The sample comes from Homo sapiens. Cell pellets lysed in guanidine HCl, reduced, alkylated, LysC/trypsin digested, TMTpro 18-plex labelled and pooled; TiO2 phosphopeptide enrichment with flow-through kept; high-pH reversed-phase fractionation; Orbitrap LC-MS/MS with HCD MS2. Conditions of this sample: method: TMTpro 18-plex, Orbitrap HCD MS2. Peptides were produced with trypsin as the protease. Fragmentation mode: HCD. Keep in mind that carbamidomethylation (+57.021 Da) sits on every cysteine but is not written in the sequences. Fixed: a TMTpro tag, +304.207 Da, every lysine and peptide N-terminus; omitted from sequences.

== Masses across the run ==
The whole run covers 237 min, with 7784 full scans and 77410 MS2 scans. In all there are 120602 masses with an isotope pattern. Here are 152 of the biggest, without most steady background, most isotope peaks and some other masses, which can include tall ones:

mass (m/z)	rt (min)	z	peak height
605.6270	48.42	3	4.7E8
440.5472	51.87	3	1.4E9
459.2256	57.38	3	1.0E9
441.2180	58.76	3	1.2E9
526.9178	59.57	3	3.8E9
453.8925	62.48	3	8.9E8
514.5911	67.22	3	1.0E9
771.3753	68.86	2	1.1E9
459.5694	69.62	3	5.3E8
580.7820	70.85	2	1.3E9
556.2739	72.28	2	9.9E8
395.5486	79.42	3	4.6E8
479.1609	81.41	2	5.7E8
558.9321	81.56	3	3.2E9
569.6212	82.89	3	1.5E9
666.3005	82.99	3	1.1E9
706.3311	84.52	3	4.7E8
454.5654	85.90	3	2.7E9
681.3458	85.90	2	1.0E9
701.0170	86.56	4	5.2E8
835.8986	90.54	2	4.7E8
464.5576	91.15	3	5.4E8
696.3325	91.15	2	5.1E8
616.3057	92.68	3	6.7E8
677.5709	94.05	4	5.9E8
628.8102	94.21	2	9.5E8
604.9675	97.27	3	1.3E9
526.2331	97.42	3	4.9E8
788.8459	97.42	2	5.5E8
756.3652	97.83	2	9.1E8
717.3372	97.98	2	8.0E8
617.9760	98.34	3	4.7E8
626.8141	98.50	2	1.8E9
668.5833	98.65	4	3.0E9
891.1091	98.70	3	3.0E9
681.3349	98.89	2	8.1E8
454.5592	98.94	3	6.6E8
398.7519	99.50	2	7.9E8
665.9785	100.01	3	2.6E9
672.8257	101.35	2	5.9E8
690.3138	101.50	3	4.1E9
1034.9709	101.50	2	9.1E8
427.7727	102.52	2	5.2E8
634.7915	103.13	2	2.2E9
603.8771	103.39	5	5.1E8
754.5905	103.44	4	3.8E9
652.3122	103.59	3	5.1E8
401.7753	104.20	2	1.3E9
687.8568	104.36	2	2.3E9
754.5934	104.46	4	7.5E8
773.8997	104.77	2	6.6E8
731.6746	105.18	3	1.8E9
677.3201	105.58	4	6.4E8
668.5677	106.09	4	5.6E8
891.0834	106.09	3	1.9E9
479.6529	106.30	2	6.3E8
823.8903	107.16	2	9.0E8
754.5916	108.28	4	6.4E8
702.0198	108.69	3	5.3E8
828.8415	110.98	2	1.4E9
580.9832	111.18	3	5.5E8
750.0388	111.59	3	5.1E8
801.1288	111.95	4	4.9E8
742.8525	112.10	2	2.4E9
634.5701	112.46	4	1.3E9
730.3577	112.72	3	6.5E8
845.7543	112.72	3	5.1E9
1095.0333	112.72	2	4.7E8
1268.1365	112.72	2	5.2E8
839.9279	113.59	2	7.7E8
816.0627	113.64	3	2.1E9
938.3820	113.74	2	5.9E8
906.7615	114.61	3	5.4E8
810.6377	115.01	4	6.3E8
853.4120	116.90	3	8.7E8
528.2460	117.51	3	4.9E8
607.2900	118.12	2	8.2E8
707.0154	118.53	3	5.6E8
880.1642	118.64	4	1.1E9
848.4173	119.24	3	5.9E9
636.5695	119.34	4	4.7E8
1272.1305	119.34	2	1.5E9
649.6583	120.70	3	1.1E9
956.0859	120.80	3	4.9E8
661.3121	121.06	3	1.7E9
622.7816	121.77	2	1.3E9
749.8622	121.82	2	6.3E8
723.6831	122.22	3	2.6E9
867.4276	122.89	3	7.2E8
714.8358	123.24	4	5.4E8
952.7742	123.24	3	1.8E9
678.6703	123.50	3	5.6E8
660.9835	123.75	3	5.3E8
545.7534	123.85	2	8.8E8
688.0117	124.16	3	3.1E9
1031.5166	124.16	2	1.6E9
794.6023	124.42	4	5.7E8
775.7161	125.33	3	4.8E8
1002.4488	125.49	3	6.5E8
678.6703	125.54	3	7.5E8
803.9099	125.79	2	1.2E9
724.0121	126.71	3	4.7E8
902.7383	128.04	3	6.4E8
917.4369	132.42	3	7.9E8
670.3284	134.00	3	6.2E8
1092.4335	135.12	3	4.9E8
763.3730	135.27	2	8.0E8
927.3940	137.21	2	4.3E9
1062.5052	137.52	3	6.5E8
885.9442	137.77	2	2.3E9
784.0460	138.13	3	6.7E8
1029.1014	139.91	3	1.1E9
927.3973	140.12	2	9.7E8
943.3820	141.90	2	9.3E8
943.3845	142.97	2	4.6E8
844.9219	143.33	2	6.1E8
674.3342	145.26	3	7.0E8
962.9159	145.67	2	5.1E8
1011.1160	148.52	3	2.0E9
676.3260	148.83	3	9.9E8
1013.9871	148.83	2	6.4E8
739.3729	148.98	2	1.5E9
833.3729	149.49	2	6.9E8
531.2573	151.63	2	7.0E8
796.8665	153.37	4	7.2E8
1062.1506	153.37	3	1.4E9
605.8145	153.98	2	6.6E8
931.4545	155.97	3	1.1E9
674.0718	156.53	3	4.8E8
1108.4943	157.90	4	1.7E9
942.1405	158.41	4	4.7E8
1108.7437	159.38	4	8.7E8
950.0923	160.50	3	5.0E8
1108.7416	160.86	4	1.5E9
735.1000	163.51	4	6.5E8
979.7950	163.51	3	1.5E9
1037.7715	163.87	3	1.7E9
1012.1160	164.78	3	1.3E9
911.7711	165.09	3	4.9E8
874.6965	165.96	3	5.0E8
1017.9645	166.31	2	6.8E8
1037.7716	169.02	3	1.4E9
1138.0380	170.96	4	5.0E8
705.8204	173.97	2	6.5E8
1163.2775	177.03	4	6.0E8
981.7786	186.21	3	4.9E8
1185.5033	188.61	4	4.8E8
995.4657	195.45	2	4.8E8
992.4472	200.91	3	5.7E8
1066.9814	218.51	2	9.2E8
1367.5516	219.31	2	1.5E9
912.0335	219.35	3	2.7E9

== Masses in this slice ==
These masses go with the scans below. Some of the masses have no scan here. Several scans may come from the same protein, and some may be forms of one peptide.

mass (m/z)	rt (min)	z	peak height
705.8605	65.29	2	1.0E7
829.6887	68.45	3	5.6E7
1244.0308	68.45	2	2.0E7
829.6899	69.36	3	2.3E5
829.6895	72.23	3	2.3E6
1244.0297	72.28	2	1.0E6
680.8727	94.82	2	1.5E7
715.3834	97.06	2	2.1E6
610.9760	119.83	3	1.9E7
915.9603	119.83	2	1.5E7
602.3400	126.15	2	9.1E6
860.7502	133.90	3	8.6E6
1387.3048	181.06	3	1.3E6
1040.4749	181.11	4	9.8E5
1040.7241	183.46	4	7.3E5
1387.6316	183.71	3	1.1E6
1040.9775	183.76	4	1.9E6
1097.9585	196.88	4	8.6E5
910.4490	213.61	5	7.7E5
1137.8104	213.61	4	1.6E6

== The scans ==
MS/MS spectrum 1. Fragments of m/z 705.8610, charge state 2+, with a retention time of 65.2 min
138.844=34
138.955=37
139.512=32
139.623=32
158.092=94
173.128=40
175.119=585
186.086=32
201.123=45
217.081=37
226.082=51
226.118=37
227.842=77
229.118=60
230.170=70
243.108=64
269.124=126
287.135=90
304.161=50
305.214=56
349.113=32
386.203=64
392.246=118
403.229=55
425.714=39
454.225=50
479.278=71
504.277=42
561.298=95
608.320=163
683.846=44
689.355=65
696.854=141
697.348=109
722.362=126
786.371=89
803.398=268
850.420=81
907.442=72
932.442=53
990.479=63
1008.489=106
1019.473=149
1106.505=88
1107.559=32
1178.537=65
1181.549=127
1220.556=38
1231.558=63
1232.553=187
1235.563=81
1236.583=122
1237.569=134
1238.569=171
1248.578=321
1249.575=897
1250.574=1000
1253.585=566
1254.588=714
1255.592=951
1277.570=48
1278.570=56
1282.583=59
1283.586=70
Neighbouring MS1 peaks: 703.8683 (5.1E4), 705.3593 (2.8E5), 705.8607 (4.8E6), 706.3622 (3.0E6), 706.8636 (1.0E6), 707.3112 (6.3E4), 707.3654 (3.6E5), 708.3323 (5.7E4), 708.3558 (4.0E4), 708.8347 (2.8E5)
Annotation: 175.12 -> y1 +R; 304.16 -> y2 +E; 403.23 -> y3 +V; 504.28 -> y4 +T; 561.30 -> y5 +G; 689.36 -> y6 +Q; 803.40 -> y7 +N; 932.44 -> y8 +E; 1019.47 -> y9 +S; 392.25 -> b1 +S; 479.28 -> b2 +S; 608.32 -> b3 +E; 722.36 -> b4 +N; 850.42 -> b5 +Q; 907.44 -> b6 +G; 1008.49 -> b7 +T; 1107.56 -> b8 +V; 158.09 -> y1-NH3; 287.14 -> y2-NH3; 386.20 -> y3-NH3; 786.37 -> y7-NH3; 990.48 -> b7-H2O; 696.85 -> prec-H2O(2+); 697.35 -> prec-NH3(2+); 305.21 -> intact tag
Proposed peptide: SSENQGTVER
Certainty: 99%
Runners-up: nothing close
Source protein: Protein PRRC2B (PRRC2B, Q5JSZ5)

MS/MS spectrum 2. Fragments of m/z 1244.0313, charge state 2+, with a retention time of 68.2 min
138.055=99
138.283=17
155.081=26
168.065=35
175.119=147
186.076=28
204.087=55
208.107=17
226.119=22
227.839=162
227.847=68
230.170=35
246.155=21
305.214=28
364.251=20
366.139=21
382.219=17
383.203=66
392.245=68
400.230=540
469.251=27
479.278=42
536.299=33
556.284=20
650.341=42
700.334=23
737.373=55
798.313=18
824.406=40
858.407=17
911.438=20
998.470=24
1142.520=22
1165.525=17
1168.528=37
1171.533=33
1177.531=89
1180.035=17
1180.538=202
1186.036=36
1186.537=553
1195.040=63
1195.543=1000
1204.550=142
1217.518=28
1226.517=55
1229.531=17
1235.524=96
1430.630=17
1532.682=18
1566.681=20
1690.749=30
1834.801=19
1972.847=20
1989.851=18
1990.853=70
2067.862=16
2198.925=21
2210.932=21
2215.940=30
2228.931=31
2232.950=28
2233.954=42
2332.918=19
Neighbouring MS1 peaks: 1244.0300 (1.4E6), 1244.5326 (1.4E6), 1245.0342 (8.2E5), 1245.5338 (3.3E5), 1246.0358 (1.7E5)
Annotation: 175.12 -> y1 +R; 246.16 -> y2 +A; 400.23 -> y4 +PG; 798.31 -> y8; 392.25 -> b1 +S; 479.28 -> b2 +S; 536.30 -> b3 +G; 650.34 -> b4 +N; 737.37 -> b5 +S; 824.41 -> b6 +S; 911.44 -> b7 +S; 998.47 -> b8 +S; 1142.52 -> b10 +GS; 1430.63 -> b14; 382.22 -> y4-H2O; 383.20 -> y4-NH3; 469.25 -> y5-H3PO4; 556.28 -> y6-H3PO4; 700.33 -> y8-H3PO4; 858.41 -> y10-H3PO4; 1989.85 -> b21-H3PO4; 364.25 -> a1; 1195.04 -> prec-H3PO4(2+); 1235.52 -> prec-NH3(2+); 226.12 -> PGA internal; 305.21 -> intact tag
Proposed peptide: SSGNSSSSGSGSGSTSAGSSS[Phospho]PGAR
Certainty: 98%
Runners-up: nothing close
Source protein: Aspartyl/asparaginyl beta-hydroxylase (ASPH, Q12797)

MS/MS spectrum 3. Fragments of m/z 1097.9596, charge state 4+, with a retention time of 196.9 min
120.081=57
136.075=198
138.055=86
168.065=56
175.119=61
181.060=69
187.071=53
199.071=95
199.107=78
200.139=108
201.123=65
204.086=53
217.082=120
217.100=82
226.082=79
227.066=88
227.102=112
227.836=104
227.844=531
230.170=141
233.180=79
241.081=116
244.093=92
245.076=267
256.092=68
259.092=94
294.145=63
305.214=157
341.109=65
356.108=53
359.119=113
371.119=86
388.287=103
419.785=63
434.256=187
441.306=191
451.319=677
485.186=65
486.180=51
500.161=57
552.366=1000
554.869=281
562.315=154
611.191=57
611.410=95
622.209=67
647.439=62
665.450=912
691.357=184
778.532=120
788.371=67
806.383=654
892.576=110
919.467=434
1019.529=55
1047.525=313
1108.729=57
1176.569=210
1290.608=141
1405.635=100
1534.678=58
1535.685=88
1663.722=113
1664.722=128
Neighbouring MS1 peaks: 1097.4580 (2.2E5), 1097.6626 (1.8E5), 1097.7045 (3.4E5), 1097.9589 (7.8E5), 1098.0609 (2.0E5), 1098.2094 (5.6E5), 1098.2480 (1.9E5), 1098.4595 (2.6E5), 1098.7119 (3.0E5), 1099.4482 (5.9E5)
Annotation: 451.32 -> y1 +K; 552.37 -> y2 +T; 665.45 -> y3 +L; 778.53 -> y4 +I; 892.58 -> y5 +N; 434.26 -> b1 +E; 562.32 -> b2 +Q; 691.36 -> b3 +E; 806.38 -> b4 +D; 919.47 -> b5 +L; 1047.53 -> b6 +Q; 1176.57 -> b7 +E; 1290.61 -> b8 +N; 1405.64 -> b9 +D; 1534.68 -> b10 +E; 1663.72 -> b11 +E; 647.44 -> y3-H2O; 788.37 -> b4-H2O; 1019.53 -> a6; 187.07 -> EG internal; 199.07 -> TD-H2O internal; 217.08 -> TD internal; 226.08 -> EN-H2O internal; 227.07 -> ED-H2O internal; 241.08 -> EE-H2O internal; 244.09 -> EN internal; 245.08 -> ED internal; 259.09 -> EE internal; 341.11 -> END-H2O internal; 359.12 -> END internal; 136.08 -> Y immonium; 305.21 -> intact tag; 1535.69 -> b10 M+1; 1664.72 -> b11 M+1
Proposed peptide: EQEDLQENDEEGS[Phospho]EDEAS[Phospho]ETDYSSADENILTK selected as M+1
Certainty: 15%
Runners-up: EQEDLQENDEEGSEDEASETDYS[Phospho]S[Phospho]ADENILTK selected as M+1 (prob. 10%); EQEDLQENDEEGSEDEAS[Phospho]ETDYS[Phospho]SADENILTK selected as M+1 (prob. 10%); EQEDLQENDEEGS[Phospho]EDEASETDYS[Phospho]SADENILTK selected as M+1 (prob. 10%)
Source protein: Probable ATP-dependent RNA helicase DDX27 (DDX27, Q96GQ7), if the peptide is right

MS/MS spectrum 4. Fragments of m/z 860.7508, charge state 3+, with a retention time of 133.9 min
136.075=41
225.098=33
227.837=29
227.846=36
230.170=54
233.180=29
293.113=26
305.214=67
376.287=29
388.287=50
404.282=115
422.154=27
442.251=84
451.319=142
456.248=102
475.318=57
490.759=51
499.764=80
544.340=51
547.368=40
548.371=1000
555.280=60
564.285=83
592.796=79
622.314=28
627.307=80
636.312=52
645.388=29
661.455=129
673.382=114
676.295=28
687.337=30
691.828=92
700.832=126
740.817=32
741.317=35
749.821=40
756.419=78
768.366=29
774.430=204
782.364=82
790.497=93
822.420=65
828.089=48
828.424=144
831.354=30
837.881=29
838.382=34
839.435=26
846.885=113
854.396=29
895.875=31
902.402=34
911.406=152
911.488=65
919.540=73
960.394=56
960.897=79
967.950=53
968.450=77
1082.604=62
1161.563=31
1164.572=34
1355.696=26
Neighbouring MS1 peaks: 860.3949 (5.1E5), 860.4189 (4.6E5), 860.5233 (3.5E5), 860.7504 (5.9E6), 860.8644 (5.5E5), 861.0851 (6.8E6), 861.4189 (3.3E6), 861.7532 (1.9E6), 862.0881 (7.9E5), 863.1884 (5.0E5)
Annotation: 451.32 -> y1 +K; 548.37 -> y2 +P; 661.46 -> y3 +L; 790.50 -> y4 +E; 919.54 -> y5 +E; 1082.60 -> y6 +Y; 1355.70 -> y9 +GSE; 404.28 -> b1 +V; 475.32 -> b2 +A; 749.82 -> b11(2+); 831.35 -> b12(2+) +Y; 895.88 -> b13(2+) +E; 960.39 -> b14(2+) +E; 544.34 -> b3-H3PO4; 673.38 -> b4-H3PO4; 774.43 -> b5-H3PO4; 854.40 -> b5-H2O; 911.49 -> b6-H3PO4; 456.25 -> b6-H3PO4(2+); 499.76 -> b7-H3PO4(2+); 564.29 -> b8-H3PO4(2+); 592.80 -> b9-H3PO4(2+); 636.31 -> b10-H3PO4(2+); 676.30 -> b10-H2O(2+); 700.83 -> b11-H3PO4(2+); 740.82 -> b11-H2O(2+); 782.36 -> b12-H3PO4(2+); 846.89 -> b13-H3PO4(2+); 911.41 -> b14-H3PO4(2+); 967.95 -> b15-H3PO4(2+); 376.29 -> a1; 828.09 -> prec-H3PO4(3+); 225.10 -> HS internal; 293.11 -> EY internal; 422.15 -> EYE internal; 136.08 -> Y immonium; 305.21 -> intact tag; 741.32 -> b11-H2O(2+) M+1; 960.90 -> b14(2+) M+1; 968.45 -> b15-H3PO4(2+) M+1
Proposed peptide: VAS[Phospho]ETHSEGSEYEELPK
Certainty: 98%
Runners-up: nothing close
Source protein: Protein PRRC2B (PRRC2B, Q5JSZ5)

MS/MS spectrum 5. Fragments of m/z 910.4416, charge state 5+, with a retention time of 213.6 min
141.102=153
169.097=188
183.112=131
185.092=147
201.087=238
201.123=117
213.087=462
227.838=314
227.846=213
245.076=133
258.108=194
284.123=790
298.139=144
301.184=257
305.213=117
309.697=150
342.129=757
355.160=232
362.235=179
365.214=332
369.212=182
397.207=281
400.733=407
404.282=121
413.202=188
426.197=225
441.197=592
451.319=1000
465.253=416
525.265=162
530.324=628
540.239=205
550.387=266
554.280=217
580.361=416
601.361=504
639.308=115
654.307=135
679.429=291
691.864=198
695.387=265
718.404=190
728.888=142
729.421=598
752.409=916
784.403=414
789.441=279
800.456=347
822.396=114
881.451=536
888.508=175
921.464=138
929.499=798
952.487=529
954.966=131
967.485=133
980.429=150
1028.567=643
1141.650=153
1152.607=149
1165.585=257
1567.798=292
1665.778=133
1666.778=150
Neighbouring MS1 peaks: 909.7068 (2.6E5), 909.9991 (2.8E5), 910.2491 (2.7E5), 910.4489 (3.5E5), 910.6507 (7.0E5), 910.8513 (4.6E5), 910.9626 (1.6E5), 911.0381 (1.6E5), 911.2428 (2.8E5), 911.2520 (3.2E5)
Annotation: 451.32 -> y1 +K; 580.36 -> y2 +E; 695.39 -> y3 +D; 752.41 -> y4 +G; 881.45 -> y5 +E; 952.49 -> y6 +A; 1152.61 -> y8 +SL; 967.49 -> y16(2+); 1165.59 -> y20(2+); 362.24 -> b1 +G; 530.32 -> b3 +PA; 601.36 -> b4 +A; 729.42 -> b5 +Q; 800.46 -> b6 +A; 929.50 -> b7 +E; 1028.57 -> b8 +V; 1141.65 -> b9 +L; 1665.78 -> b14; 1567.80 -> b14-H3PO4; 141.10 -> PA-CO internal; 169.10 -> PA internal; 183.11 -> SL-H2O internal; 185.09 -> PD-CO internal; 201.09 -> AE internal; 201.12 -> SL internal; 213.09 -> PD internal; 245.08 -> DE internal; 258.11 -> EQ internal; 284.12 -> PAD internal; 298.14 -> PAE internal; 342.13 -> PDE internal; 355.16 -> PAEG internal; 397.21 -> IPAD internal; 426.20 -> PAEGA internal; 441.20 -> PDEV internal; 525.27 -> PAEGAV internal; 554.28 -> PDEVI internal; 305.21 -> intact tag; 1666.78 -> b14 M+1
Proposed peptide: GPAAQAEVLS[Phospho]GDGQPDEVIPADLPAEGAVEQSLAEGDEK
Certainty: 90%
Runners-up: nothing close
Source protein: Histone-lysine N-methyltransferase 2D (KMT2D, O14686)

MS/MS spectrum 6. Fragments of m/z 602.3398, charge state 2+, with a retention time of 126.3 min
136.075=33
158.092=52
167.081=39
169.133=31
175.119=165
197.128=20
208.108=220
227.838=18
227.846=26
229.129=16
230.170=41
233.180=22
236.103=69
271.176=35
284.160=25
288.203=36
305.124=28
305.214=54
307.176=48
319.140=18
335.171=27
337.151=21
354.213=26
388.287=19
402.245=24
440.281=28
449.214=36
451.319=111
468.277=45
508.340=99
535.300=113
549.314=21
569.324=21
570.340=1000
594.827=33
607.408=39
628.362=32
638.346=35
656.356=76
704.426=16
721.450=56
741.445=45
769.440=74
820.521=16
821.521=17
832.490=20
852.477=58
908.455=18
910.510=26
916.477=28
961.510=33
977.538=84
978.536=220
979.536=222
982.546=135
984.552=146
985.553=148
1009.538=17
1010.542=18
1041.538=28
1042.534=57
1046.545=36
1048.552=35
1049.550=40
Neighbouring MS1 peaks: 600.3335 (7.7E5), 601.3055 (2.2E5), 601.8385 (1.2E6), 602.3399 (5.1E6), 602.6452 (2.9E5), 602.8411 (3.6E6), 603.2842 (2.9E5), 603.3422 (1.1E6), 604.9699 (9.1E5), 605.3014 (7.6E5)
Annotation: 175.12 -> y1 +R; 288.20 -> y2 +L; 468.28 -> b1 +Y; 569.32 -> b2 +T; 656.36 -> b3 +S; 769.44 -> b4 +L; 916.48 -> b5 +M[Oxidation]; 158.09 -> y1-NH3; 271.18 -> y2-NH3; 638.35 -> b3-H2O; 852.48 -> b5-CH4SO; 440.28 -> a1; 628.36 -> a3; 741.45 -> a4; 570.34 -> prec-CH4SO(2+); 136.08 -> Y immonium; 305.21 -> intact tag
Proposed peptide: YTSLM[Oxidation]LR
Certainty: 90%
Runners-up: nothing close
Source protein: WD repeat-containing protein 1 (WDR1, O75083)

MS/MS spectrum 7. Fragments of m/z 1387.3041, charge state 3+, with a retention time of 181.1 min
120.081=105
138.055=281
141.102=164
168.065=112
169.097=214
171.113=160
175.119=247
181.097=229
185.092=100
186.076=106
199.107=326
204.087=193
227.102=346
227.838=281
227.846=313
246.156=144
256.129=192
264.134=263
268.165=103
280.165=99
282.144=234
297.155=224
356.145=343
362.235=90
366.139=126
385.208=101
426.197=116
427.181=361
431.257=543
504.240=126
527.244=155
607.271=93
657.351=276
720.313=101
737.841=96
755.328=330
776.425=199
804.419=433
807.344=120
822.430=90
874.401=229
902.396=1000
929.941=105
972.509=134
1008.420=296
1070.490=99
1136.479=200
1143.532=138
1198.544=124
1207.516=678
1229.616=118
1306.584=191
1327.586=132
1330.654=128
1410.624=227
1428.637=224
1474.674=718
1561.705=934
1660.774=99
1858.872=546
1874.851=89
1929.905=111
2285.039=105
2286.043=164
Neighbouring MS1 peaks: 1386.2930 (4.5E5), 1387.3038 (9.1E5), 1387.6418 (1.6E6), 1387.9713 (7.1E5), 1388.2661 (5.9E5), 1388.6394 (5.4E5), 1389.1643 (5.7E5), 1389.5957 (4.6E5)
Annotation: 175.12 -> y1 +R; 246.16 -> y2 +A; 504.24 -> y4 +EE; 720.31 -> y6 +SE; 807.34 -> y7 +S; 1008.42 -> y9 +SN; 1136.48 -> y10 +Q; 1207.52 -> y11 +A; 1306.58 -> y12 +V; 1474.67 -> y14 +PA; 737.84 -> y14(2+); 1561.71 -> y15 +S; 1660.77 -> y16 +V; 1858.87 -> y18 +PT; 929.94 -> y18(2+); 1929.91 -> y19 +A; 2285.04 -> y22 +PEE; 362.24 -> b1 +G; 755.33 -> b4 +S[Phospho]PE; 902.40 -> b5 +F; 1070.49 -> b7 +PA; 1198.54 -> b8 +Q; 1327.59 -> b9 +E; 1428.64 -> b10 +T; 1874.85 -> b14; 431.26 -> b2-H3PO4; 657.35 -> b4-H3PO4; 804.42 -> b5-H3PO4; 972.51 -> b7-H3PO4; 1229.62 -> b9-H3PO4; 1330.65 -> b10-H3PO4; 1410.62 -> b10-H2O; 874.40 -> a5; 141.10 -> PA-CO internal; 169.10 -> PA internal; 171.11 -> AV internal; 181.10 -> TP-H2O internal; 185.09 -> SP internal; 199.11 -> TP internal; 227.10 -> PE internal; 256.13 -> SPA internal; 268.17 -> PAV internal; 297.16 -> PAQ internal; 356.15 -> PEE internal; 385.21 -> PTVS internal; 426.20 -> PAQE internal; 427.18 -> PEEA internal; 527.24 -> PAQET internal; 120.08 -> F immonium; 2286.04 -> y22 M+1
Proposed peptide: GS[Phospho]PEFPAQETPTTFPEEAPTVSPAVAQSNSSEEEAR selected as M+1
Certainty: 99%
Runners-up: nothing close
Source protein: Protein PRRC2B (PRRC2B, Q5JSZ5)

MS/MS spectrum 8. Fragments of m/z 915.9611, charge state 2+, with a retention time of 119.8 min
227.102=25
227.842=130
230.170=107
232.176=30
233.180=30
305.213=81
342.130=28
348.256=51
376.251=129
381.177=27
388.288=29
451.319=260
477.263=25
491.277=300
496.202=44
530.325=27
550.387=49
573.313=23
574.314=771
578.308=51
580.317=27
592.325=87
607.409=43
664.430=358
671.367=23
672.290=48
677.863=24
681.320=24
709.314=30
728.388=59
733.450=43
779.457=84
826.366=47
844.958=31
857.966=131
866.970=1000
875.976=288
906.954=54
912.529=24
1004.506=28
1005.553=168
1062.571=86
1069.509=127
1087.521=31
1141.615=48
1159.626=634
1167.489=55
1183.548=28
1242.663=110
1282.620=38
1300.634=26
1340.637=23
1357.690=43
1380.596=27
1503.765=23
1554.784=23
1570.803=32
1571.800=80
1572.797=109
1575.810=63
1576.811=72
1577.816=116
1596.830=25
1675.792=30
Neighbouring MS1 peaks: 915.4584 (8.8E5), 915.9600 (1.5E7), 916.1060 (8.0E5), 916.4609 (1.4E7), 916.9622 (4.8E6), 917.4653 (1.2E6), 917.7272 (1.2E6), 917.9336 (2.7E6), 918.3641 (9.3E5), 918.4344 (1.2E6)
Annotation: 451.32 -> y1 +K; 550.39 -> y2 +V; 607.41 -> y3 +G; 664.43 -> y4 +G; 779.46 -> y5 +D; 1005.55 -> y7 +PE; 1062.57 -> y8 +G; 1159.63 -> y9 +P; 580.32 -> y9(2+); 1340.64 -> y10 +T[Phospho]; 376.25 -> b1 +A; 491.28 -> b2 +D; 672.29 -> b3 +T[Phospho]; 826.37 -> b5 +PG; 1167.49 -> b8 +PED; 1380.60 -> b11 +GGV; 1141.62 -> y9-H2O; 1242.66 -> y10-H3PO4; 1357.69 -> y11-H3PO4; 574.31 -> b3-H3PO4; 671.37 -> b4-H3PO4; 728.39 -> b5-H3PO4; 1069.51 -> b8-H3PO4; 1183.55 -> b10-H3PO4; 1282.62 -> b11-H3PO4; 348.26 -> a1; 866.97 -> prec-H3PO4(2+); 906.95 -> prec-H2O(2+); 227.10 -> PE internal; 342.13 -> PED internal; 381.18 -> PGPE internal; 496.20 -> PGPED internal; 305.21 -> intact tag
Proposed peptide: ADT[Phospho]PGPEDGGVK
Certainty: 99%
Runners-up: nothing close
Source protein: Histone-lysine N-methyltransferase 2D (KMT2D, O14686)

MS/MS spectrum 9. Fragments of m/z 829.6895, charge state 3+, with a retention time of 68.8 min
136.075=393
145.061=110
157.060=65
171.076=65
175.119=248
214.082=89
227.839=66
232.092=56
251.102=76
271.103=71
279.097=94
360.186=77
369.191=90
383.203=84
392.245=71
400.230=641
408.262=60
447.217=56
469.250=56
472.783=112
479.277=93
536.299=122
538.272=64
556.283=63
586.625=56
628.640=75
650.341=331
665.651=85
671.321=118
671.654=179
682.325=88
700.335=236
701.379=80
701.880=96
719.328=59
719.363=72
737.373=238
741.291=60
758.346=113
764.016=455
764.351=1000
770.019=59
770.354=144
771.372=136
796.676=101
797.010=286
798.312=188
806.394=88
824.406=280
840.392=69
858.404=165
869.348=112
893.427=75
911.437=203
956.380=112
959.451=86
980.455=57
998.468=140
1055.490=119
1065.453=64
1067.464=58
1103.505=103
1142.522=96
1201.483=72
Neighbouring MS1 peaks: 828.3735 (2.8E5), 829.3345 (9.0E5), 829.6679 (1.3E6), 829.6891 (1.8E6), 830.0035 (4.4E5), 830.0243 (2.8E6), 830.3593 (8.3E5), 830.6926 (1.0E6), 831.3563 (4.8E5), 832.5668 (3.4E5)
Same neutral mass as scan 2, at another charge. The peaks in common include scan 2's b5, b6, b7, b8, b10, y1, y4 and y8.
Annotation: 175.12 -> y1 +R; 400.23 -> y4 +PGA; 741.29 -> y7 +SSS[Phospho]; 798.31 -> y8 +G; 869.35 -> y9 +A; 956.38 -> y10 +S; 1201.48 -> y13 +GST; 392.25 -> b1 +S; 479.28 -> b2 +S; 536.30 -> b3 +G; 650.34 -> b4 +N; 737.37 -> b5 +S; 824.41 -> b6 +S; 911.44 -> b7 +S; 998.47 -> b8 +S; 1055.49 -> b9 +G; 1142.52 -> b10 +S; 383.20 -> y4-NH3; 469.25 -> y5-H3PO4; 556.28 -> y6-H3PO4; 700.34 -> y8-H3PO4; 771.37 -> y9-H3PO4; 858.40 -> y10-H3PO4; 959.45 -> y11-H3PO4; 1103.51 -> y13-H3PO4; 719.36 -> b5-H2O; 806.39 -> b6-H2O; 893.43 -> b7-H2O; 980.46 -> b8-H2O; 145.06 -> SG internal; 214.08 -> SSG-H2O internal; 232.09 -> SSG internal
Proposed peptide: SSGNSSSSGSGSGSTSAGSSS[Phospho]PGAR
Certainty: 95%
Runners-up: nothing close
Source protein: Aspartyl/asparaginyl beta-hydroxylase (ASPH, Q12797)

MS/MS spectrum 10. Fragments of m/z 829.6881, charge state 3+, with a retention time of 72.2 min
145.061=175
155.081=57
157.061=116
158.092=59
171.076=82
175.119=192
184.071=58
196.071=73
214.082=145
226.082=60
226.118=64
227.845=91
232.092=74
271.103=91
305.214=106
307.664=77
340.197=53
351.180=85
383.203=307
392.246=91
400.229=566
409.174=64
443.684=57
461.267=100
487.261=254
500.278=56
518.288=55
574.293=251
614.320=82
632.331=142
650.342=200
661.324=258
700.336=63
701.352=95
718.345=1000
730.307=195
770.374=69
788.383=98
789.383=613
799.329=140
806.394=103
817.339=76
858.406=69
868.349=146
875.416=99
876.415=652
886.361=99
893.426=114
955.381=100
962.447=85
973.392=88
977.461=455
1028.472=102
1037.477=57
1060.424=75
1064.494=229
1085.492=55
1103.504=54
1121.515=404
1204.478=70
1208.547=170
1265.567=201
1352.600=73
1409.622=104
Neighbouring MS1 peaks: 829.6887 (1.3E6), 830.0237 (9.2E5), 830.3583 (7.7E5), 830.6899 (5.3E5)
The same precursor as scan 9, but 3 min later. A modification may sit on another residue here, which would move the fragments between the two sites. Recurring here: scan 9's b1, y1 and y4.
Annotation: 175.12 -> y1 +R; 400.23 -> y4 +PGA; 487.26 -> y5 +S; 574.29 -> y6 +S; 661.32 -> y7 +S; 718.35 -> y8 +G; 789.38 -> y9 +A; 876.42 -> y10 +S; 977.46 -> y11 +T; 1064.49 -> y12 +S; 1121.52 -> y13 +G; 1208.55 -> y14 +S; 1265.57 -> y15 +G; 1352.60 -> y16 +S; 1409.62 -> y17 +G; 392.25 -> b1 +S; 730.31 -> b4 +S[Phospho]GN; 817.34 -> b5 +S; 158.09 -> y1-NH3; 383.20 -> y4-NH3; 700.34 -> y8-H2O; 858.41 -> y10-H2O; 1103.50 -> y13-H2O; 461.27 -> b2-H3PO4; 518.29 -> b3-H3PO4; 632.33 -> b4-H3PO4; 799.33 -> b5-H2O; 806.39 -> b6-H3PO4; 886.36 -> b6-H2O; 893.43 -> b7-H3PO4; 973.39 -> b7-H2O; 1060.42 -> b8-H2O; 1037.48 -> b9-H3PO4; 1204.48 -> b10-H2O; 145.06 -> SG internal; 155.08 -> PG internal; 214.08 -> SSG-H2O internal; 226.12 -> PGA internal; 232.09 -> SSG internal; 305.21 -> intact tag
Proposed peptide: SS[Phospho]GNSSSSGSGSGSTSAGSSSPGAR
Certainty: 95%
Runners-up: nothing close
Source protein: Aspartyl/asparaginyl beta-hydroxylase (ASPH, Q12797)

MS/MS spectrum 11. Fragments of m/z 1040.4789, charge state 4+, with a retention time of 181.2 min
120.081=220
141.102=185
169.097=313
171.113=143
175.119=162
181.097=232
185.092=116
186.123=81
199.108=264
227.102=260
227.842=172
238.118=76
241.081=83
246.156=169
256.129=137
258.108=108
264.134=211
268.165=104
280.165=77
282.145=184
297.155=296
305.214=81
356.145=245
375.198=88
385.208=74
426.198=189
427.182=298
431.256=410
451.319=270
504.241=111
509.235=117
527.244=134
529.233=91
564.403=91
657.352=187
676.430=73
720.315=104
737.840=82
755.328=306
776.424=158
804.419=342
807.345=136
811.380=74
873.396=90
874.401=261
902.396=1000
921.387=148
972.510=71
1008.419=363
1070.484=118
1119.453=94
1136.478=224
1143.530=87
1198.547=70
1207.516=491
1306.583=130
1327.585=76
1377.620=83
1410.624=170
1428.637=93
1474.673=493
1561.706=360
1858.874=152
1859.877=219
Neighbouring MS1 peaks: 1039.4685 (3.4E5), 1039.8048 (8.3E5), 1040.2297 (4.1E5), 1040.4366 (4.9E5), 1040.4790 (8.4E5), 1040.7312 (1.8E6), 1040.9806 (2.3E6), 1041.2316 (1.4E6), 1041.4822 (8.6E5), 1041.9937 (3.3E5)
Annotation: 175.12 -> y1 +R; 246.16 -> y2 +A; 375.20 -> y3 +E; 504.24 -> y4 +E; 720.32 -> y6 +SE; 807.35 -> y7 +S; 921.39 -> y8 +N; 1008.42 -> y9 +S; 1136.48 -> y10 +Q; 1207.52 -> y11 +A; 1306.58 -> y12 +V; 1377.62 -> y13 +A; 1474.67 -> y14 +P; 737.84 -> y14(2+); 1561.71 -> y15 +S; 1858.87 -> y18 +PTV; 529.23 -> b2 +GS[Phospho]; 755.33 -> b4 +PE; 902.40 -> b5 +F; 1070.48 -> b7 +PA; 1198.55 -> b8 +Q; 1327.59 -> b9 +E; 1428.64 -> b10 +T; 1119.45 -> y10-NH3; 431.26 -> b2-H3PO4; 657.35 -> b4-H3PO4; 804.42 -> b5-H3PO4; 972.51 -> b7-H3PO4; 1410.62 -> b10-H2O; 874.40 -> a5; 141.10 -> PA-CO internal; 169.10 -> PA internal; 171.11 -> AV internal; 181.10 -> TP-H2O internal; 185.09 -> SP internal; 199.11 -> TP internal; 227.10 -> PE internal; 238.12 -> SPA-H2O internal; 256.13 -> SPA internal; 258.11 -> QE internal; 268.17 -> PAV internal; 297.16 -> PAQ internal; 356.15 -> PEE internal; 385.21 -> PTVS internal; 426.20 -> PAQE internal; 427.18 -> PEEA internal; 527.24 -> PAQET internal; 120.08 -> F immonium; 305.21 -> intact tag; 1859.88 -> y18 M+1
Proposed peptide: GS[Phospho]PEFPAQETPTTFPEEAPTVSPAVAQSNSSEEEAR
Certainty: 99%
Runners-up: nothing close
Source protein: Protein PRRC2B (PRRC2B, Q5JSZ5)

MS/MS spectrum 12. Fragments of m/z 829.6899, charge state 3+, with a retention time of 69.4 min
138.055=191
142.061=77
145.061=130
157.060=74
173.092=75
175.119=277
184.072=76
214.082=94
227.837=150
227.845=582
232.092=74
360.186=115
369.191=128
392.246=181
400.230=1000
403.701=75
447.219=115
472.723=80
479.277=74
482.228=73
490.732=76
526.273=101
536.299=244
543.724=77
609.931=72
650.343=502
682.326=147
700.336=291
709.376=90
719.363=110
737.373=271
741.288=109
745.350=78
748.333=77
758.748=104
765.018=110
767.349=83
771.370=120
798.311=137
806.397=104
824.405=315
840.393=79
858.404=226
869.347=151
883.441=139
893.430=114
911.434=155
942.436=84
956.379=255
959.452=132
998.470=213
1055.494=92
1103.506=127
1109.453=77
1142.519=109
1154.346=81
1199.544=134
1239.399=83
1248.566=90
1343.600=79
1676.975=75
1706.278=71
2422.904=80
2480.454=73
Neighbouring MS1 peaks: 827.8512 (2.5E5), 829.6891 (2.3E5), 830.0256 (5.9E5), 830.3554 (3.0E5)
Same neutral mass as scan 2, at another charge. Recurring here: scan 2's b5, b6, b7, b8, b10, y1, y4 and y8.
Annotation: 175.12 -> y1 +R; 400.23 -> y4 +PGA; 741.29 -> y7 +SSS[Phospho]; 798.31 -> y8 +G; 869.35 -> y9 +A; 956.38 -> y10 +S; 392.25 -> b1 +S; 479.28 -> b2 +S; 536.30 -> b3 +G; 650.34 -> b4 +N; 737.37 -> b5 +S; 824.41 -> b6 +S; 911.43 -> b7 +S; 998.47 -> b8 +S; 1055.49 -> b9 +G; 1142.52 -> b10 +S; 1199.54 -> b11 +G; 1343.60 -> b13 +SG; 700.34 -> y8-H3PO4; 771.37 -> y9-H3PO4; 858.40 -> y10-H3PO4; 959.45 -> y11-H3PO4; 1103.51 -> y13-H3PO4; 719.36 -> b5-H2O; 806.40 -> b6-H2O; 893.43 -> b7-H2O; 709.38 -> a5; 883.44 -> a7; 145.06 -> SG internal; 214.08 -> SSG-H2O internal; 232.09 -> SSG internal
Proposed peptide: SSGNSSSSGSGSGSTSAGSSS[Phospho]PGAR
Certainty: 85%
Runners-up: SSGNSSSSGSGSGSTSAGSS[Phospho]SPGAR (prob. 10%)
Source protein: Aspartyl/asparaginyl beta-hydroxylase (ASPH, Q12797)

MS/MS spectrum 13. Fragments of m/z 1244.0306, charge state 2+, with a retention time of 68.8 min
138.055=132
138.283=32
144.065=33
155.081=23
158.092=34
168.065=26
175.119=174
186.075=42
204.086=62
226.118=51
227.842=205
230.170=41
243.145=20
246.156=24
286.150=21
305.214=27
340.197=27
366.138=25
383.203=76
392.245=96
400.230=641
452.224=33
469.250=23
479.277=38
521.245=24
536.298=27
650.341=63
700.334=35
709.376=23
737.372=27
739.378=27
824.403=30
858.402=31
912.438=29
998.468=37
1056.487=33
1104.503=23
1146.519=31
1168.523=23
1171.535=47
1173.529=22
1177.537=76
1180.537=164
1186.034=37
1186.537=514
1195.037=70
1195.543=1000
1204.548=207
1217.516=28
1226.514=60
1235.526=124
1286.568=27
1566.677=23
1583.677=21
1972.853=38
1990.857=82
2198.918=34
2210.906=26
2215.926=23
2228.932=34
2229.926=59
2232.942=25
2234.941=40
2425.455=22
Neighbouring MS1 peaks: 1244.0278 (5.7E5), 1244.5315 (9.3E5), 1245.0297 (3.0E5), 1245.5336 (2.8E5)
The same neutral mass as scan 9, in a different charge state and at about the same time. The peaks in common include that scan's b2, b3, b4, b5, b6, b8, y1 and y4.
Annotation: 175.12 -> y1 +R; 246.16 -> y2 +A; 400.23 -> y4 +PG; 392.25 -> b1 +S; 479.28 -> b2 +S; 536.30 -> b3 +G; 650.34 -> b4 +N; 737.37 -> b5 +S; 824.40 -> b6 +S; 998.47 -> b8 +SS; 1286.57 -> b12; 158.09 -> y1-NH3; 286.15 -> y3-NH3; 383.20 -> y4-NH3; 469.25 -> y5-H3PO4; 700.33 -> y8-H3PO4; 858.40 -> y10-H3PO4; 709.38 -> a5; 1195.04 -> prec-H3PO4(2+); 226.12 -> PGA internal; 305.21 -> intact tag
Proposed peptide: SSGNSSSSGSGSGSTSAGSSS[Phospho]PGAR
Certainty: 95%
Runners-up: nothing close
Source protein: Aspartyl/asparaginyl beta-hydroxylase (ASPH, Q12797)

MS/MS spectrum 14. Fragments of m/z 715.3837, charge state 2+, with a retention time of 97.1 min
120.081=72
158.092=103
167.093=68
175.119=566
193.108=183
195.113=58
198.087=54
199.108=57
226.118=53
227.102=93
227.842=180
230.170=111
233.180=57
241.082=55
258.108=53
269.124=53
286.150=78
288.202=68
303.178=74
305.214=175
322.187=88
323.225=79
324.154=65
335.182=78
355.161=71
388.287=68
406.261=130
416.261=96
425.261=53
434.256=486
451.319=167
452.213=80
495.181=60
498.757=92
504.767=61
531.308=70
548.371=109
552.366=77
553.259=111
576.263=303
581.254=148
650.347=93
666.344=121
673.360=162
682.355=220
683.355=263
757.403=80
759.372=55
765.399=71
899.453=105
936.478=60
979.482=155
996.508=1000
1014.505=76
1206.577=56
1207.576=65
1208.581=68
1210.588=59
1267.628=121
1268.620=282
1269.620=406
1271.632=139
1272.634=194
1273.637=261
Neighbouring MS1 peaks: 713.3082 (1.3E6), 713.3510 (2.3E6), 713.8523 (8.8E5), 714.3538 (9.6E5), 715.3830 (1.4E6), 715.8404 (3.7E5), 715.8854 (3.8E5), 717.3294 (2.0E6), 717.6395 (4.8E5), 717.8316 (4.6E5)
Annotation: 175.12 -> y1 +R; 303.18 -> y2 +Q; 416.26 -> y3 +L; 673.36 -> y5 +QE; 899.45 -> y7 +PE; 996.51 -> y8 +P; 498.76 -> y8(2+); 434.26 -> b1 +E; 531.31 -> b2 +P; 757.40 -> b4 +PE; 1014.51 -> b6 +QE; 158.09 -> y1-NH3; 286.15 -> y2-NH3; 979.48 -> y8-NH3; 406.26 -> a1; 324.15 -> PPE internal; 355.16 -> PEQ internal; 452.21 -> PPEQ internal; 581.25 -> PPEQE internal; 305.21 -> intact tag
Proposed peptide: EPPEQELQR
Certainty: 99%
Runners-up: nothing close
Source protein: Retinitis pigmentosa 9 protein (RP9, Q8TA86)

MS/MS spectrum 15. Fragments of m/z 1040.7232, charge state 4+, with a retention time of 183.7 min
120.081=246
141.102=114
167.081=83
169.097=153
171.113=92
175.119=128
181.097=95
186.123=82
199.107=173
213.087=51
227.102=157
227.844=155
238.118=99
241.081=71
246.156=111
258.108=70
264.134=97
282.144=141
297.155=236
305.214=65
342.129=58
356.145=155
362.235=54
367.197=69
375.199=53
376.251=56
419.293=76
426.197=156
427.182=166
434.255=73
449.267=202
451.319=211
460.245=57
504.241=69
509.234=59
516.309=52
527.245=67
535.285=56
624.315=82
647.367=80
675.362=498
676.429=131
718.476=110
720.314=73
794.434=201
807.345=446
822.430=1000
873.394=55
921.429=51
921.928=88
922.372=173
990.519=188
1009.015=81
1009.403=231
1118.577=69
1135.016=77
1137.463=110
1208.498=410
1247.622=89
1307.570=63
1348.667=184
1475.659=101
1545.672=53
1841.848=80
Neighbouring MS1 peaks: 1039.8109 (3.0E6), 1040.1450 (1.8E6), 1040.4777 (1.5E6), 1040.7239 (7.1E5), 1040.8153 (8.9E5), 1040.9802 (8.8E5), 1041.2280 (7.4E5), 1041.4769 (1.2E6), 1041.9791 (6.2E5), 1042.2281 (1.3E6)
Against scan 11, the neutral mass is about 0.98 Da heavier. Shared peaks include that scan's y1, y2, y3, y4, y6 and y7. Shifted by that mass: that scan's y8 to 922.37, y9 to 1009.40, y10 to 1137.46, y11 to 1208.50, y12 to 1307.57.
Annotation: 175.12 -> y1 +R; 246.16 -> y2 +A; 375.20 -> y3 +E; 504.24 -> y4 +E; 720.31 -> y6 +SE; 807.35 -> y7 +S; 922.37 -> y8 +N[Deamidated]; 1009.40 -> y9 +S; 1137.46 -> y10 +Q; 1208.50 -> y11 +A; 1307.57 -> y12 +V; 1475.66 -> y14 +PA; 362.24 -> b1 +G; 449.27 -> b2 +S; 675.36 -> b4 +PE; 822.43 -> b5 +F; 990.52 -> b7 +PA; 1118.58 -> b8 +Q; 1247.62 -> b9 +E; 1348.67 -> b10 +T; 1545.67 -> y15-NH3; 1841.85 -> y18-H3PO4; 921.43 -> y18-H3PO4(2+); 647.37 -> a4; 794.43 -> a5; 141.10 -> PA-CO internal; 169.10 -> PA internal; 171.11 -> AV internal; 181.10 -> TP-H2O internal; 199.11 -> TP internal; 227.10 -> PE internal; 258.11 -> QE internal; 297.16 -> PAQ internal; 356.15 -> PEE internal; 426.20 -> PAQE internal; 427.18 -> PEEA internal; 527.25 -> PAQET internal; 120.08 -> F immonium; 305.21 -> intact tag; 921.93 -> y18-H3PO4(2+) M+1
Proposed peptide: GSPEFPAQETPTTFPEEAPT[Phospho]VSPAVAQSN[Deamidated]SSEEEAR
Certainty: 90%
Runners-up: nothing close
Source protein: Protein PRRC2B (PRRC2B, Q5JSZ5)

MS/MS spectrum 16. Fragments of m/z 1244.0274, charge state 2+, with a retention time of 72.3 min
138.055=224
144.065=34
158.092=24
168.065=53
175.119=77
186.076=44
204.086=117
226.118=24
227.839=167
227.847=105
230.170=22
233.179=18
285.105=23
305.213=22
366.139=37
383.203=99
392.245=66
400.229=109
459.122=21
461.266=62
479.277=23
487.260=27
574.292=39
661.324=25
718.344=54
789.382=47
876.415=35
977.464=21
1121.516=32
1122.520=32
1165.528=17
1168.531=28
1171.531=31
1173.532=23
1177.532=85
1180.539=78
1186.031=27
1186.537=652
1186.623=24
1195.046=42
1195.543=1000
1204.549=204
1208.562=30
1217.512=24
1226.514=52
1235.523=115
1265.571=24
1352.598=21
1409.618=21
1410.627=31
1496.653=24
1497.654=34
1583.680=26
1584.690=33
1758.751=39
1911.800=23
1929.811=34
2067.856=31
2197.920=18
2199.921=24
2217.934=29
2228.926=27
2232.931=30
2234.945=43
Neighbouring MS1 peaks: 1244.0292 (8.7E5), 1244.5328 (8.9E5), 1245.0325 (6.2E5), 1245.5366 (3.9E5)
Annotation: 175.12 -> y1 +R; 400.23 -> y4 +PGA; 487.26 -> y5 +S; 574.29 -> y6 +S; 661.32 -> y7 +S; 718.34 -> y8 +G; 789.38 -> y9 +A; 876.42 -> y10 +S; 977.46 -> y11 +T; 1121.52 -> y13 +GS; 1265.57 -> y15 +GS; 1352.60 -> y16 +S; 1409.62 -> y17 +G; 1496.65 -> y18 +S; 1583.68 -> y19 +S; 392.25 -> b1 +S; 479.28 -> b2 +S; 158.09 -> y1-NH3; 383.20 -> y4-NH3; 461.27 -> b2-H2O; 1195.05 -> prec-H3PO4(2+); 1235.52 -> prec-NH3(2+); 226.12 -> PGA internal; 305.21 -> intact tag; 1122.52 -> y13 M+1; 1410.63 -> y17 M+1; 1497.65 -> y18 M+1; 1584.69 -> y19 M+1
Proposed peptide: SSGNS[Phospho]SSSGSGSGSTSAGSSSPGAR
Certainty: 45%
Runners-up: SSGNSS[Phospho]SSGSGSGSTSAGSSSPGAR (prob. 35%); SS[Phospho]GNSSSSGSGSGSTSAGSSSPGAR (prob. 10%)
Source protein: Aspartyl/asparaginyl beta-hydroxylase (ASPH, Q12797)

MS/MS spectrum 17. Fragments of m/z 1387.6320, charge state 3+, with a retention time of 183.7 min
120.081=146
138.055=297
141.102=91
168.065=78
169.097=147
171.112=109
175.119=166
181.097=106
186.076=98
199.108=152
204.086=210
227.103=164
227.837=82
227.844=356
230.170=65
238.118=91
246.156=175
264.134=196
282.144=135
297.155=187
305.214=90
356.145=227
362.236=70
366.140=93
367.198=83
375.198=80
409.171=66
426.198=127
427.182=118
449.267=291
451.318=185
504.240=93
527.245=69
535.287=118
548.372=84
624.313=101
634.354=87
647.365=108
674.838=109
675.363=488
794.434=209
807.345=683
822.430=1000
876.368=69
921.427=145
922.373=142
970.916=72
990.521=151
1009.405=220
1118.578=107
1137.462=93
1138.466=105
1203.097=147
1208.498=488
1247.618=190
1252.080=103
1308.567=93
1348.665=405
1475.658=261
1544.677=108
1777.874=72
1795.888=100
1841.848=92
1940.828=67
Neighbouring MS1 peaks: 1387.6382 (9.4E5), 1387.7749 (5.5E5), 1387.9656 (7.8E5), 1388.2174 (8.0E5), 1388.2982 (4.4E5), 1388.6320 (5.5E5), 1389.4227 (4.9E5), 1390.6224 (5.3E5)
Annotation: 175.12 -> y1 +R; 246.16 -> y2 +A; 375.20 -> y3 +E; 504.24 -> y4 +E; 807.35 -> y7 +SSE; 922.37 -> y8 +N[Deamidated]; 1009.41 -> y9 +S; 1137.46 -> y10 +Q; 1208.50 -> y11 +A; 1475.66 -> y14 +PAV; 362.24 -> b1 +G; 449.27 -> b2 +S; 675.36 -> b4 +PE; 822.43 -> b5 +F; 990.52 -> b7 +PA; 1118.58 -> b8 +Q; 1247.62 -> b9 +E; 1348.67 -> b10 +T; 1544.68 -> y15-H2O; 1841.85 -> y18-H3PO4; 921.43 -> y18-H3PO4(2+); 647.37 -> a4; 794.43 -> a5; 141.10 -> PA-CO internal; 169.10 -> PA internal; 171.11 -> AV internal; 181.10 -> TP-H2O internal; 199.11 -> TP internal; 227.10 -> PE internal; 297.16 -> PAQ internal; 356.15 -> PEE internal; 426.20 -> PAQE internal; 427.18 -> PEEA internal; 527.25 -> PAQET internal; 120.08 -> F immonium; 305.21 -> intact tag; 1138.47 -> y10 M+1
Proposed peptide: GSPEFPAQETPTTFPEEAPT[Phospho]VSPAVAQSN[Deamidated]SSEEEAR selected as M+1
Certainty: 90%
Runners-up: nothing close
Source protein: Protein PRRC2B (PRRC2B, Q5JSZ5)

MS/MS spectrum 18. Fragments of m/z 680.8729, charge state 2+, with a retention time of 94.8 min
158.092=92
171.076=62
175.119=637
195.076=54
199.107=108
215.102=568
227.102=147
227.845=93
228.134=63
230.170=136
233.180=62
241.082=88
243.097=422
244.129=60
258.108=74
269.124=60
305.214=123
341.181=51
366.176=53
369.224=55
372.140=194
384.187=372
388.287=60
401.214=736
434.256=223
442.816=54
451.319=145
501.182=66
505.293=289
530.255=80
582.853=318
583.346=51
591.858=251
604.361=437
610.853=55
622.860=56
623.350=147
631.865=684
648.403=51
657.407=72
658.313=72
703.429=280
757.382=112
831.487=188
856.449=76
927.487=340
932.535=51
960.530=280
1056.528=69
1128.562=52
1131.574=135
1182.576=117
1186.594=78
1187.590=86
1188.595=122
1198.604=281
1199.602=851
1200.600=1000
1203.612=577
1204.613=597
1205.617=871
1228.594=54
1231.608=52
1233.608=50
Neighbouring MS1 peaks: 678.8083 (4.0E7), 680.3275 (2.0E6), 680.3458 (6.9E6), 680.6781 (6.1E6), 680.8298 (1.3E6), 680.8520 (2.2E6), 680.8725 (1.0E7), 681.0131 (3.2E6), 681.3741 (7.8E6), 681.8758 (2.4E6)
Annotation: 175.12 -> y1 +R; 401.21 -> y3 +PE; 530.26 -> y4 +E; 658.31 -> y5 +Q; 757.38 -> y6 +V; 856.45 -> y7 +V; 927.49 -> y8 +A; 434.26 -> b1 +E; 505.29 -> b2 +A; 604.36 -> b3 +V; 703.43 -> b4 +V; 831.49 -> b5 +Q; 960.53 -> b6 +E; 158.09 -> y1-NH3; 384.19 -> y3-NH3; 932.54 -> a6; 305.21 -> intact tag
Proposed peptide: EAVVQEPER
Certainty: 99%
Runners-up: nothing close
Source protein: Probable ATP-dependent RNA helicase DDX27 (DDX27, Q96GQ7)

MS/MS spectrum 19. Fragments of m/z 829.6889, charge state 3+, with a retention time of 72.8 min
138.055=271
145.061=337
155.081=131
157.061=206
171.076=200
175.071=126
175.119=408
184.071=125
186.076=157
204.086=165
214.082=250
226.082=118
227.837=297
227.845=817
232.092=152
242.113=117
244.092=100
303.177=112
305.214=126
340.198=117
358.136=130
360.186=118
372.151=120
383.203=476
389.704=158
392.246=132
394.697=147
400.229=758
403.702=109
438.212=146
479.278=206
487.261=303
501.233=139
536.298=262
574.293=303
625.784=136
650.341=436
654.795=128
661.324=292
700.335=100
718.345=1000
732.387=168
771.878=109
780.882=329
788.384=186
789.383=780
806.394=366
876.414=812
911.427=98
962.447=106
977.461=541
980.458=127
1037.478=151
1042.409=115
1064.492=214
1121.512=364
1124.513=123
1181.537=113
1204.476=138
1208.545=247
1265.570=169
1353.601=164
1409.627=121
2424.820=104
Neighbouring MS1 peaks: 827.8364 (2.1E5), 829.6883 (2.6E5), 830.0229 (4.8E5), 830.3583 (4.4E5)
The same neutral mass as scan 13, at another charge, but 4 min later. A modification may sit on another residue here, which would move the fragments between the two sites. Recurring here: scan 13's b1, b2, b3, b4, y1 and y4.
Annotation: 175.12 -> y1 +R; 303.18 -> y3 +GA; 400.23 -> y4 +P; 487.26 -> y5 +S; 574.29 -> y6 +S; 661.32 -> y7 +S; 718.35 -> y8 +G; 789.38 -> y9 +A; 876.41 -> y10 +S; 977.46 -> y11 +T; 1064.49 -> y12 +S; 1121.51 -> y13 +G; 1208.55 -> y14 +S; 1265.57 -> y15 +G; 1409.63 -> y17 +GS; 392.25 -> b1 +S; 479.28 -> b2 +S; 536.30 -> b3 +G; 650.34 -> b4 +N; 383.20 -> y4-NH3; 700.34 -> y8-H2O; 806.39 -> b6-H3PO4; 980.46 -> b8-H3PO4; 1037.48 -> b9-H3PO4; 1124.51 -> b10-H3PO4; 1204.48 -> b10-H2O; 1181.54 -> b11-H3PO4; 145.06 -> SG internal; 155.08 -> PG internal; 157.06 -> SS-H2O internal; 175.07 -> SS internal; 214.08 -> SSG-H2O internal; 232.09 -> SSG internal; 242.11 -> SPG internal; 305.21 -> intact tag
Proposed peptide: SSGNS[Phospho]SSSGSGSGSTSAGSSSPGAR
Certainty: 90%
Runners-up: nothing close
Source protein: Aspartyl/asparaginyl beta-hydroxylase (ASPH, Q12797)

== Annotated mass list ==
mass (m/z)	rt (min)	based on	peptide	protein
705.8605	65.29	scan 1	SSENQGTVER	PRRC2B
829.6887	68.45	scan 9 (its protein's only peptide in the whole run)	SSGNSSSSGSGSGSTSAGSSS[Phospho]PGAR	ASPH (rests on one peptide)
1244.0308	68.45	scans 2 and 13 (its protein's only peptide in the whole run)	SSGNSSSSGSGSGSTSAGSSS[Phospho]PGAR	ASPH (rests on one peptide)
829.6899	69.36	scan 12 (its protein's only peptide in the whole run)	SSGNSSSSGSGSGSTSAGSSS[Phospho]PGAR (site uncertain)	ASPH (rests on one peptide)
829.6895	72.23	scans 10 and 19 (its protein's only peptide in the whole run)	SS[Phospho]GNSSSSGSGSGSTSAGSSSPGAR	ASPH (rests on one peptide)
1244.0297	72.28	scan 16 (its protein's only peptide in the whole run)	SSGNS[Phospho]SSSGSGSGSTSAGSSSPGAR (site uncertain)	ASPH (rests on one peptide)
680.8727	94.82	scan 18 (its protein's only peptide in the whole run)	EAVVQEPER	DDX27 (rests on one peptide)
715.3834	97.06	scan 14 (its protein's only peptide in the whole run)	EPPEQELQR	RP9 (rests on one peptide)
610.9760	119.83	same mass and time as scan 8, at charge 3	ADT[Phospho]PGPEDGGVK	KMT2D
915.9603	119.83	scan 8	ADT[Phospho]PGPEDGGVK	KMT2D
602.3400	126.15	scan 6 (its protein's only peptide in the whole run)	YTSLM[Oxidation]LR	WDR1 (rests on one peptide)
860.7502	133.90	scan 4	VAS[Phospho]ETHSEGSEYEELPK	PRRC2B
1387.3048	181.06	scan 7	GS[Phospho]PEFPAQETPTTFPEEAPTVSPAVAQSNSSEEEAR selected as M+1	PRRC2B
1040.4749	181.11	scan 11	GS[Phospho]PEFPAQETPTTFPEEAPTVSPAVAQSNSSEEEAR	PRRC2B
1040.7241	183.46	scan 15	GSPEFPAQETPTTFPEEAPT[Phospho]VSPAVAQSN[Deamidated]SSEEEAR	PRRC2B
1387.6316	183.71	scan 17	GSPEFPAQETPTTFPEEAPT[Phospho]VSPAVAQSN[Deamidated]SSEEEAR selected as M+1	PRRC2B
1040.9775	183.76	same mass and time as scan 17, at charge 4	GSPEFPAQETPTTFPEEAPT[Phospho]VSPAVAQSN[Deamidated]SSEEEAR selected as M+1	PRRC2B
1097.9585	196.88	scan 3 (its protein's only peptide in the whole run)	EQEDLQENDEEGS[Phospho]EDEAS[Phospho]ETDYSSADENILTK selected as M+1 (only a guess)	DDX27, if the peptide is right (rests on one peptide)
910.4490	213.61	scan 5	GPAAQAEVLS[Phospho]GDGQPDEVIPADLPAEGAVEQSLAEGDEK	KMT2D
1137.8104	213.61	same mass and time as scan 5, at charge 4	GPAAQAEVLS[Phospho]GDGQPDEVIPADLPAEGAVEQSLAEGDEK	KMT2D

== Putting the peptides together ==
- Scans 1, 4, 7, 11, 15 and 17: 3 peptides of Protein PRRC2B (PRRC2B, Q5JSZ5). These scans cover residues 291-300, 574-609 and 1130-1146 of its 2229 residues.
- Scans 5 and 8: 2 peptides of Histone-lysine N-methyltransferase 2D (KMT2D, O14686). These scans cover residues 1713-1751 and 1841-1852 of its 5537 residues.